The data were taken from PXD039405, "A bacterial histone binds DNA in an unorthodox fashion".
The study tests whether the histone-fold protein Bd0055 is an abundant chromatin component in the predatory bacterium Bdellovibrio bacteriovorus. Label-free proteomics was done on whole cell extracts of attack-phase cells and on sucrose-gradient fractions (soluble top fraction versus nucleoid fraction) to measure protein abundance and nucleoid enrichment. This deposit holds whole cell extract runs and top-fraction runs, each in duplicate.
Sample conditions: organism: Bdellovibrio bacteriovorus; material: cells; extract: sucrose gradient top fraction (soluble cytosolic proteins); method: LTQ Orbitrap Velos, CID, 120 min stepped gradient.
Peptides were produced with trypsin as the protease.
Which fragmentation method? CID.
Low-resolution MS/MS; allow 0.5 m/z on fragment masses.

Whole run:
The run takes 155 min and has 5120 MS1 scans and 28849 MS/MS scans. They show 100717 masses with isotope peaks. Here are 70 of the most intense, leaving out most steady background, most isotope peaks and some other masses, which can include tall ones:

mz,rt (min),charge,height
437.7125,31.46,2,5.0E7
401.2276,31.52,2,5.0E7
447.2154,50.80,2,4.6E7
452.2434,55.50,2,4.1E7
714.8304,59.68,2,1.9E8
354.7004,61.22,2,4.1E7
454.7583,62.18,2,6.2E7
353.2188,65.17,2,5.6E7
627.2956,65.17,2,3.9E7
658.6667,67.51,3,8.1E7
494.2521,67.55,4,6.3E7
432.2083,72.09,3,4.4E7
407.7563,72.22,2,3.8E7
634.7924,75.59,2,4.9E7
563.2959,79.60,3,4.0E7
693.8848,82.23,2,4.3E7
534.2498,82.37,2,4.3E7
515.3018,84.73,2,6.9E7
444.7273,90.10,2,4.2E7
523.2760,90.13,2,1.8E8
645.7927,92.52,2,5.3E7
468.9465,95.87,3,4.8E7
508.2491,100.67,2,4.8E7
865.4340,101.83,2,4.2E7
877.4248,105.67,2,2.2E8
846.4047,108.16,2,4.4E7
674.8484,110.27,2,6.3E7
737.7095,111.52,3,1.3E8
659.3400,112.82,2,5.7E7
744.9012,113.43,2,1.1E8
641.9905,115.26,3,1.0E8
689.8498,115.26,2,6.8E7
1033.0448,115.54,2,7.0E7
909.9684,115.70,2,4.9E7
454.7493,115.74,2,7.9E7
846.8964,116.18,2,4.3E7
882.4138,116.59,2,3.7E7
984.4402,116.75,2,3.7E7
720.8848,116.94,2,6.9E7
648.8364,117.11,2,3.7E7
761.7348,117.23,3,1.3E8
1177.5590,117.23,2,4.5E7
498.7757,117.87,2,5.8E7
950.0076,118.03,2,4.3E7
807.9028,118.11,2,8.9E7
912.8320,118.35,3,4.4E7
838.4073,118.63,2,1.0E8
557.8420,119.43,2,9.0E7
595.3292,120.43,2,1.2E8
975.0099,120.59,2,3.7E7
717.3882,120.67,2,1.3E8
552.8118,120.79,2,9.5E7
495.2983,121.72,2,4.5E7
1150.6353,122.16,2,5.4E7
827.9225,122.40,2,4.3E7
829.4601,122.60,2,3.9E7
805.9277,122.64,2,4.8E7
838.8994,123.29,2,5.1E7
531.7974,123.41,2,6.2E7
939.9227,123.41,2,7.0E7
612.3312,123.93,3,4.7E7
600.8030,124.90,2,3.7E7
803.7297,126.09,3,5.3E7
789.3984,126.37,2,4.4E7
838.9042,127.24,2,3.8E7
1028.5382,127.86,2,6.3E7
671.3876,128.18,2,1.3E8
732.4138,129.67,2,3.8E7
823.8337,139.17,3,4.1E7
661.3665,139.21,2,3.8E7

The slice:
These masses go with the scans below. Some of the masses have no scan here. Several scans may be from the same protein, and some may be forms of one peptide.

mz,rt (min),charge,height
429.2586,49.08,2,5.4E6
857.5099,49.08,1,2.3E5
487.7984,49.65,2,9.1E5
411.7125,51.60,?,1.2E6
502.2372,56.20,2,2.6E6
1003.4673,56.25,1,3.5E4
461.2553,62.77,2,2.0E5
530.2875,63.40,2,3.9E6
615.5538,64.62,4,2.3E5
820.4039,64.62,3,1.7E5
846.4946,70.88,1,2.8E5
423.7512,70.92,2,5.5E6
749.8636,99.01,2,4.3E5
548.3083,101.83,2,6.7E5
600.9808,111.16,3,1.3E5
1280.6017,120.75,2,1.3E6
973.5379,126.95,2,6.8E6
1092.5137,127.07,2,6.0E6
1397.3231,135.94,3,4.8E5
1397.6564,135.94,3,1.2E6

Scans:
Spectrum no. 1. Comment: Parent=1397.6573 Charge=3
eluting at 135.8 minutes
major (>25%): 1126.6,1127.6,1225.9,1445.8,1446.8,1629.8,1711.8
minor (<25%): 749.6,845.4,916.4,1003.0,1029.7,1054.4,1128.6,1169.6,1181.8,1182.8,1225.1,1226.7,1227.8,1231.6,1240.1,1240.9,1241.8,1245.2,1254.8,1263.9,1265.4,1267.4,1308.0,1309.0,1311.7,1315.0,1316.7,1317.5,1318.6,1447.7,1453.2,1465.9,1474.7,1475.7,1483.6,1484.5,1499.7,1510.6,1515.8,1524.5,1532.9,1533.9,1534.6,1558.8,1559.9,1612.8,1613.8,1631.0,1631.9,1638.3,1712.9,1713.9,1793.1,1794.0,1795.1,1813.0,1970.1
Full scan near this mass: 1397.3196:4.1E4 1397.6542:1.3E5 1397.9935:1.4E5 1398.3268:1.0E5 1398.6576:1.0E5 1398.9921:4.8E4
Putative peptide: SSRGDYTASEDDNTLVTGVSNDLYALGYVPLAYYEENK isolated at M+1
Match probability: 70%
Other possibilities: SSRGDYTASEDDNTLVTGVSN(deam)DLYALGYVPLAYYEENK (10%); something else (20%)
The extra dalton could be deamidation or an isotope peak.
Fragment ions under the best match: y6 (845.4), y7 (916.4), y8 (1029.7), y9 (1126.6), y10 (1225.9), y12 (1445.8), y13 (1558.8), y14 (1629.8), y22^2 (1240.1), b10 (1054.4), b11 (1169.6), b14 (1499.7), b16 (1711.8), b25^2 (1316.7), b28^2 (1483.6), b29^2 (1532.9), b12-NH3 (1267.4), y9+i (1127.6), y10+i (1226.7), y12+i (1446.8), y13+i (1559.9), b16+i (1712.9)

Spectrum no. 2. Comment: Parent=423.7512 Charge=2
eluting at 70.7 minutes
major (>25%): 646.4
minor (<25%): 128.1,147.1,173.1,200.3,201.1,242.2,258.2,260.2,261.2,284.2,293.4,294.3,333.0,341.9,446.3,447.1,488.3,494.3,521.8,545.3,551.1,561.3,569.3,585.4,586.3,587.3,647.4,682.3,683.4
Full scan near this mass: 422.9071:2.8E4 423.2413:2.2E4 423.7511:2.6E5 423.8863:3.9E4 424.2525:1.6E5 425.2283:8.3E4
Putative peptide: SITVADLK
Match probability: 99%
Other possibilities: none in contention
Fragment ions: y1 (147.1), y2 (260.2), y4 (446.3), y5 (545.3), y6 (646.4), b2 (201.1), b6 (587.3), b3-H2O (284.2), b6-H2O (569.3), a2 (173.1), y6+i (647.4)

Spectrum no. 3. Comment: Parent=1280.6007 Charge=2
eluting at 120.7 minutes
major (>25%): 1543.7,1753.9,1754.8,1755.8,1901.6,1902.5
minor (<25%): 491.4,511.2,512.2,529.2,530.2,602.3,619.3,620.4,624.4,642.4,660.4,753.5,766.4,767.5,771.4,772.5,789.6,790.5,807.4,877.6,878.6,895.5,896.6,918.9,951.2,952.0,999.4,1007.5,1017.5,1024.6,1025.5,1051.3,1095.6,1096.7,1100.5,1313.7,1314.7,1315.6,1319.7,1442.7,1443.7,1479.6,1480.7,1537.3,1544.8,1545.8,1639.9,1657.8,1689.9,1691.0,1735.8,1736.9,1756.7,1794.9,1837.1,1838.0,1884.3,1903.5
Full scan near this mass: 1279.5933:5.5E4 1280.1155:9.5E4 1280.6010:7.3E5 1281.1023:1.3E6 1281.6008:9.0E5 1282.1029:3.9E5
Putative peptide: IDGSSTVFPITEAM(ox)AEEFQTSQR
Match probability: 99%
Other possibilities: none in contention
Fragment ions: y4 (491.4), y5 (619.3), y6 (766.4), y7 (895.5), y8 (1024.6), y9 (1095.6), y11 (1313.7), y12 (1442.7), y13 (1543.7), y15 (1753.9), y16^2 (951.2), y18^2 (1051.3), b7 (660.4), b8 (807.4), b10 (1017.5), b17 (1794.9), y5-NH3 (602.3), y8-NH3 (1007.5), y14-NH3 (1639.9), y15-H2O (1735.8), b7-H2O (642.4), b8-H2O (789.6), y5+i (620.4), y6+i (767.5), b8-H2O+i (790.5), y7+i (896.6), y8+i (1025.5), y9+i (1096.7), y11+i (1314.7), y12+i (1443.7), y13+i (1544.8), y15+i (1754.8)

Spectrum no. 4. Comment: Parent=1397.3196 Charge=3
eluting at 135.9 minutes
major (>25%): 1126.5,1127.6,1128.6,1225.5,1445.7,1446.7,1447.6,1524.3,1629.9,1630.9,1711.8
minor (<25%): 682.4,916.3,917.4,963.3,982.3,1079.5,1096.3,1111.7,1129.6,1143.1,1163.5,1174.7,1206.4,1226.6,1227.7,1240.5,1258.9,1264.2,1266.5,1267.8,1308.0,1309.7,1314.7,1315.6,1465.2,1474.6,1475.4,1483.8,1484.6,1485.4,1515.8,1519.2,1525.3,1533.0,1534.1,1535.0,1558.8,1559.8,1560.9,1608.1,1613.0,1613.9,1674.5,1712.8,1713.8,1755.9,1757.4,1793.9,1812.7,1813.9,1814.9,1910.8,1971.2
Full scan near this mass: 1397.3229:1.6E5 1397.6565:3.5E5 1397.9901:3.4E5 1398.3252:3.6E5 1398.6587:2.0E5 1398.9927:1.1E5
Putative peptide: SSRGDYTASEDDNTLVTGVSNDLYALGYVPLAYYEENK
Match probability: 90%
Other possibilities: none in contention
Fragment ions: y5 (682.4), y7 (916.3), y9 (1126.5), y10 (1225.5), y12 (1445.7), y13 (1558.8), y14 (1629.9), y19^2 (1111.7), y22^2 (1240.5), b16 (1711.8), b17 (1812.7), b22^2 (1143.1), b29^2 (1533.0), y28-H2O^2 (1559.8), b12-H2O (1266.5), b25-NH3^2 or b25-H2O^2 (1308.0), y7+i (917.4), y9+i (1127.6), y10+i (1226.6), y12+i (1446.7), y14+i (1630.9), b16+i (1712.8), b17+i (1813.9)

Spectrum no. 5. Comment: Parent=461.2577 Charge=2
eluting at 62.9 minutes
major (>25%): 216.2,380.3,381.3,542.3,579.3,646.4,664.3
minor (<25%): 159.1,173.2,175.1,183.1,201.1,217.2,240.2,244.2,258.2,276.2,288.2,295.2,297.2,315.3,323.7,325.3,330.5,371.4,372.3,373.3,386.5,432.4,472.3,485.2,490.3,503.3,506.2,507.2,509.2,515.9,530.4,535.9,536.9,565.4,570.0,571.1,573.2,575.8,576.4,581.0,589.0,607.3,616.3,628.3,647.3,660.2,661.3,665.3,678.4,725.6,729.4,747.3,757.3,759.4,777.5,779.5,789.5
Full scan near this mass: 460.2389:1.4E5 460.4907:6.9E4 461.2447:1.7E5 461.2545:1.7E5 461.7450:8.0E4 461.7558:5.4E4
Putative peptide: AATVFGVEK
Match probability: 99%
Other possibilities: none in contention
Fragment ions: y2 (276.2), y4 (432.4), y5 (579.3), y6 (678.4), y7 (779.5), b3 (244.2), b5 (490.3), b7 (646.4), y2-H2O (258.2), b4-H2O (325.3), b5-H2O (472.3), b7-H2O (628.3), b8-H2O (757.3), a3 (216.2), b7+i (647.3)

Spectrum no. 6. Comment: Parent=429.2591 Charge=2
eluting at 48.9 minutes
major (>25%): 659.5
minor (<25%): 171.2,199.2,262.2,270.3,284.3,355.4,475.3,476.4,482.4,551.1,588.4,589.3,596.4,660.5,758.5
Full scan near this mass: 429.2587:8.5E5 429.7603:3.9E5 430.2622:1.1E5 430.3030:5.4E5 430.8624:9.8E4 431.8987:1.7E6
Putative peptide: VVAIVGGDK
Match probability: 99%
Other possibilities: none in contention
Fragment ions: y2 (262.2), y5 (475.3), y6 (588.4), y7 (659.5), y8 (758.5), b2 (199.2), b3 (270.3), b5 (482.4), b7 (596.4), a2 (171.2), y5+i (476.4), y6+i (589.3), y7+i (660.5)

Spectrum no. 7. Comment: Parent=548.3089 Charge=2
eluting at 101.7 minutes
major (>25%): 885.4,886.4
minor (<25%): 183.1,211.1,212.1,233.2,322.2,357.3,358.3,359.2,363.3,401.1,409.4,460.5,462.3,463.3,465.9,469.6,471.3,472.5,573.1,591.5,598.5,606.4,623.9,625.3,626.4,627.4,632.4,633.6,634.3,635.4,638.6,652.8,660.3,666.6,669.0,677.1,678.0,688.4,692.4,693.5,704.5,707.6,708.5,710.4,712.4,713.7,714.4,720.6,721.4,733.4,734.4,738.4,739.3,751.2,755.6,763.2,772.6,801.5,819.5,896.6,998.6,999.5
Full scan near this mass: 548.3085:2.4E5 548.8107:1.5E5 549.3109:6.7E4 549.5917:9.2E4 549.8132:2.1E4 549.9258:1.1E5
Putative peptide: PIFIYVSEK
Match probability: 99%
Other possibilities: none in contention
Fragment ions: y3 (363.3), y4 (462.3), y5 (625.3), y6 (738.4), y7 (885.4), y8 (998.6), b2 (211.1), b3 (358.3), b4 (471.3), b5 (634.3), b6 (733.4), y6-NH3 (721.4), a2 (183.1), b3+i (359.2), y4+i (463.3), y5+i (626.4), y6+i (739.3), y7+i (886.4), y8+i (999.5)

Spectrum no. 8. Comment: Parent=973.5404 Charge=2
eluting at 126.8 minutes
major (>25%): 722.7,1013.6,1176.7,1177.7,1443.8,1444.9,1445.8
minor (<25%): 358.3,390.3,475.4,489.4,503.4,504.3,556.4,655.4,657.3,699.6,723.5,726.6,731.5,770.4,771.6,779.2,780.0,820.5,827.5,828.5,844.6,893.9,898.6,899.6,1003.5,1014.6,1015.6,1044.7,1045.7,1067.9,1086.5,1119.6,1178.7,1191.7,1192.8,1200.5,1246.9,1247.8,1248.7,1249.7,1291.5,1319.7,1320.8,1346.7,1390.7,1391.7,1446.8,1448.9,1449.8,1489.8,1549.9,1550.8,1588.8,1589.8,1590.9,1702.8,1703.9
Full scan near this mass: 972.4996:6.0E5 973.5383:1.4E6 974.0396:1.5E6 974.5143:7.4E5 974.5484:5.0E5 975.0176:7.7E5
Putative peptide: FLELPVAYDATAVVVNPK
Match probability: 99%
Other possibilities: none in contention
Fragment ions: y3 (358.3), y5 (556.4), y6 (655.4), y7 (726.6), y8 (827.5), y9 (898.6), y10 (1013.6), y11 (1176.7), y12 (1247.8), y13 (1346.7), y14 (1443.8), y14^2 (722.7), y15^2 (779.2), b3 (390.3), b4 (503.4), b6 (699.6), b7 (770.4), b10 (1119.6), b12 (1291.5), b13 (1390.7), b14 (1489.8), b15 (1588.8), b16 (1702.8), a4 (475.4), b4+i (504.3), y9+i (899.6), y10+i (1014.6), y11+i (1177.7), y12+i (1248.7), b13+i (1391.7), y14+i (1444.9), b15+i (1589.8), b16+i (1703.9)

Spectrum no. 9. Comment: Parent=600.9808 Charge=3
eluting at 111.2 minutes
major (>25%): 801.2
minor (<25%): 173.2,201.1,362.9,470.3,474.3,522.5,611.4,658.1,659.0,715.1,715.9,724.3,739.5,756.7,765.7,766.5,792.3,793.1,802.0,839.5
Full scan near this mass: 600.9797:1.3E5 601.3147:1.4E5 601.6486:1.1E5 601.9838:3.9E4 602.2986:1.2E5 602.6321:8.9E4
Putative peptide: TVATNITNFDIHDIAR
Match probability: 99%
Other possibilities: none in contention
Fragment ions: y4 (474.3), y5 (611.4), y6^2 (362.9), y11^2 (658.1), y12^2 (715.1), y13^2 (765.7), y14^2 (801.2), b2 (201.1), a2 (173.2), y14-H2O^2 or y14-NH3^2 (792.3)

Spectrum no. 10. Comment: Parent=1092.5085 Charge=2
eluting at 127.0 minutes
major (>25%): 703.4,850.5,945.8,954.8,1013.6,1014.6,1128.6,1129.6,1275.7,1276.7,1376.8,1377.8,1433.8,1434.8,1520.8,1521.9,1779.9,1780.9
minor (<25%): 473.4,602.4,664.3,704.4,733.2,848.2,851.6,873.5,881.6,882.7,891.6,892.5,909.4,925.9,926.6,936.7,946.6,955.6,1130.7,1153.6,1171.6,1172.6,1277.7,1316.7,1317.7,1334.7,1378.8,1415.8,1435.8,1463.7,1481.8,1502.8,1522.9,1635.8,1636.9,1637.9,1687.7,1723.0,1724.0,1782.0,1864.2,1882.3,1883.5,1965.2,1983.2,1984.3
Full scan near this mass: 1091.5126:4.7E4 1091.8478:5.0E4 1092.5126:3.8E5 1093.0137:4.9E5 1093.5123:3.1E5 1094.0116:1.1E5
Putative peptide: LYGAGSDSGTFDYFTEAVVGK
Match probability: 99%
Other possibilities: none in contention
Fragment ions: y5 (473.4), y6 (602.4), y7 (703.4), y8 (850.5), y9 (1013.6), y10 (1128.6), y11 (1275.7), y12 (1376.8), y13 (1433.8), y14 (1520.8), y15 (1635.8), y17 (1779.9), y18^2 (925.9), y19^2 (954.8), b7 (664.3), b10 (909.4), b12 (1171.6), b13 (1334.7), b14 (1481.8), y13-H2O (1415.8), y14-H2O (1502.8), b12-H2O (1153.6), b13-H2O (1316.7), b14-H2O (1463.7), y7+i (704.4), y8+i (851.6), y9+i (1014.6), y10+i (1129.6), b12+i (1172.6), y11+i (1276.7), b13-H2O+i (1317.7), y12+i (1377.8), y13+i (1434.8), y14+i (1521.9), y15+i (1636.9), y17+i (1780.9)

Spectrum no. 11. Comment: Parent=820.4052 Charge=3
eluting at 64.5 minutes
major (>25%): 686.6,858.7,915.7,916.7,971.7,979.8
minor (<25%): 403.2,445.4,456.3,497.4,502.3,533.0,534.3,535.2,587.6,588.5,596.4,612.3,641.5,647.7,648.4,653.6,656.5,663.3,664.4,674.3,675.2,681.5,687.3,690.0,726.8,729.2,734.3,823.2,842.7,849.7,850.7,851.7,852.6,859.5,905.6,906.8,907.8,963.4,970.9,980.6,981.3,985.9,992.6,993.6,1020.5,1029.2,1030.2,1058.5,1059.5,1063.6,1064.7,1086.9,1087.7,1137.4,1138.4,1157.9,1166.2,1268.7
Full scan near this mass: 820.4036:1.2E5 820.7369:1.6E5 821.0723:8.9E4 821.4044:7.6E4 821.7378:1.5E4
Putative peptide: GETDVQNASRPIQASEIEAC(cam)RK
Match probability: 99%
Other possibilities: none in contention
Fragment ions: y4 (534.3), y5 (663.3), y7 (905.6), y8 (992.6), y9 (1063.6), y10^2 (596.4), y14^2 (823.2), y15^2 (858.7), y16^2 (915.7), y17^2 (979.8), y18^2 (1029.2), y18^3 (686.6), y19^2 (1086.9), y20^2 (1137.4), b4 (403.2), b5 (502.3), b10 (1058.5), b12 (1268.7), b16^2 (842.7), b18^2 (963.4), y3-H2O (445.4), b6-H2O (612.3), y4+i (535.2), y5+i (664.4), y8+i (993.6), b10+i (1059.5), y9+i (1064.7)

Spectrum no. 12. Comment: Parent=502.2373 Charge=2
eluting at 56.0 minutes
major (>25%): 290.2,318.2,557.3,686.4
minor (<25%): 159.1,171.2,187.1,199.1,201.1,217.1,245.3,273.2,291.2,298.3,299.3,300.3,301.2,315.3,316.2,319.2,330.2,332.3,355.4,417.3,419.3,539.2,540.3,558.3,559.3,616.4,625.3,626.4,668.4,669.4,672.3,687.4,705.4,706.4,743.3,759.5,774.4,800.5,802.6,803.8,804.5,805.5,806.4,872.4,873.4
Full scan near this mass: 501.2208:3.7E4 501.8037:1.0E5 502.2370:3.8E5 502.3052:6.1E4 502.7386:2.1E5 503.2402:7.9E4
Putative peptide: MWEPGAQGK
Match probability: 99%
Other possibilities: none in contention
Fragment ions: y6 (557.3), y7 (686.4), y8 (872.4), b2 (318.2), y2-NH3 (187.1), y6-H2O (539.2), y7-H2O (668.4), a2 (290.2), a3 (419.3), imm(W) (159.1), y6+i (558.3), y7+i (687.4), y8+i (873.4)

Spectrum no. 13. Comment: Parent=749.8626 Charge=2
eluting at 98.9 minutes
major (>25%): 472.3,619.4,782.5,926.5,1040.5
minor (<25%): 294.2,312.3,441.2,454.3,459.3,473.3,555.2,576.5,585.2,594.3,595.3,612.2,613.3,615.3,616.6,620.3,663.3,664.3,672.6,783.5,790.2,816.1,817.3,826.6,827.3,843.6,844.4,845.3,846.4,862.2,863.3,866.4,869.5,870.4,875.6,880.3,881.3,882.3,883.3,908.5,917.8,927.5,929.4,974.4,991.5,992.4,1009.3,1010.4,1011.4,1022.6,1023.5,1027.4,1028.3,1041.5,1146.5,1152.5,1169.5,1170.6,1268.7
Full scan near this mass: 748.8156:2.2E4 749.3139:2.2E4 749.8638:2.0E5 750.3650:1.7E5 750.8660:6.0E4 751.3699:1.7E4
Putative peptide: ETVENGSYFPLSR
Match probability: 99%
Other possibilities: none in contention
Fragment ions: y4 (472.3), y5 (619.4), y6 (782.5), y7 (869.5), y8 (926.5), y9 (1040.5), y10 (1169.5), y11 (1268.7), b4 (459.3), b8 (880.3), b9 (1027.4), y4-H2O (454.3), y8-H2O (908.5), y9-NH3 (1023.5), y10-NH3 (1152.5), b3-H2O (312.3), b4-H2O (441.2), b5-H2O (555.2), b6-H2O (612.2), b8-H2O (862.2), b9-H2O (1009.3), y4+i (473.3), y5+i (620.3), y6+i (783.5), y7+i (870.4), b8+i (881.3), y8+i (927.5), b9+i (1028.3), y9+i (1041.5), y10+i (1170.6)

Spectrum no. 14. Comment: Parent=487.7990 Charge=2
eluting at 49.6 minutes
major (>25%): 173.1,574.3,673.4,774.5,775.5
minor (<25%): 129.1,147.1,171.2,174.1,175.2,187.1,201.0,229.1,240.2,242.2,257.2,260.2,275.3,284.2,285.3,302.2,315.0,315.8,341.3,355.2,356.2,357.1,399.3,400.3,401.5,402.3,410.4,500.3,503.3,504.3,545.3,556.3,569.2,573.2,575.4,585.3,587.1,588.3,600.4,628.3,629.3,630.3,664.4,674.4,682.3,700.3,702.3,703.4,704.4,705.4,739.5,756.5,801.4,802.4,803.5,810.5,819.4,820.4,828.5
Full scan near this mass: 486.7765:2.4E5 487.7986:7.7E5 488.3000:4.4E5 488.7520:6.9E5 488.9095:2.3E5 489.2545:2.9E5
Against scan 2, the neutral mass is about 128.10 Da heavier. Shared peaks include scan 2's b2, b6 and y1. Moved by the same mass: scan 2's y4 to 574.3 (y5 here), y5 to 673.4 (y6 here), y6 to 774.5 (y7 here).
Putative peptide: SITVADLKK
Match probability: 99%
Other possibilities: none in contention
Fragment ions: y1 (147.1), y4 (503.3), y5 (574.3), y6 (673.4), y7 (774.5), b2 (201.0), b3 (302.2), b6 (587.1), y5-H2O (556.3), y7-H2O (756.5), b3-H2O (284.2), b6-H2O (569.2), b7-H2O (682.3), a2 (173.1), y4+i (504.3), y5+i (575.4), y6+i (674.4), y7+i (775.5)

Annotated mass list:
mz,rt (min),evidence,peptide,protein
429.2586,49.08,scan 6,VVAIVGGDK,pstS
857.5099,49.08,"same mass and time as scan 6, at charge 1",VVAIVGGDK,pstS
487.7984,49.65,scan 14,SITVADLKK,pstS
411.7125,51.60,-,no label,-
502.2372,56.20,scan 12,MWEPGAQGK,pstS
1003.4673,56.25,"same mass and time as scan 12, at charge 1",MWEPGAQGK,pstS
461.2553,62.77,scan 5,AATVFGVEK,tRNA (guanine-N(1)-)-methyltransferase C-terminal domain-containing protein (Q6ML98)
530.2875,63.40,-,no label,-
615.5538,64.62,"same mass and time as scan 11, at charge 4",GETDVQNASRPIQASEIEAC(cam)RK,pstS
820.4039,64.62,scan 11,GETDVQNASRPIQASEIEAC(cam)RK,pstS
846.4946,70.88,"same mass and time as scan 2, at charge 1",SITVADLK,pstS
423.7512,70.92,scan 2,SITVADLK,pstS
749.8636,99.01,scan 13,ETVENGSYFPLSR,pstS
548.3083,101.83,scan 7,PIFIYVSEK,pstS
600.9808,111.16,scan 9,TVATNITNFDIHDIAR,tRNA (guanine-N(1)-)-methyltransferase C-terminal domain-containing protein (Q6ML98)
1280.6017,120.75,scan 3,IDGSSTVFPITEAM(ox)AEEFQTSQR,pstS
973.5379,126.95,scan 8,FLELPVAYDATAVVVNPK,pstS
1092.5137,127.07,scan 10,LYGAGSDSGTFDYFTEAVVGK,pstS
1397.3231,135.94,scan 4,SSRGDYTASEDDNTLVTGVSNDLYALGYVPLAYYEENK,pstS
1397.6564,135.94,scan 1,SSRGDYTASEDDNTLVTGVSNDLYALGYVPLAYYEENK isolated at M+1 (uncertain),"pstS, if the peptide is right"

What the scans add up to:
- Scans 2, 3, 4, 6, 7, 8, 10, 11, 12, 13 and 14: 11 peptides of Phosphate-binding protein (pstS, Q6MMH3). These scans cover residues 27-49, 71-92, 97-114, 120-137, 155-175, 178-215, 220-228 and 241-262 of its 333 residues. Scan 1 may belong here too.
- Scans 5 and 9: 2 peptides of tRNA (guanine-N(1)-)-methyltransferase C-terminal domain-containing protein (Bd2118, Q6ML98). These scans cover residues 27-51 of its 194 residues.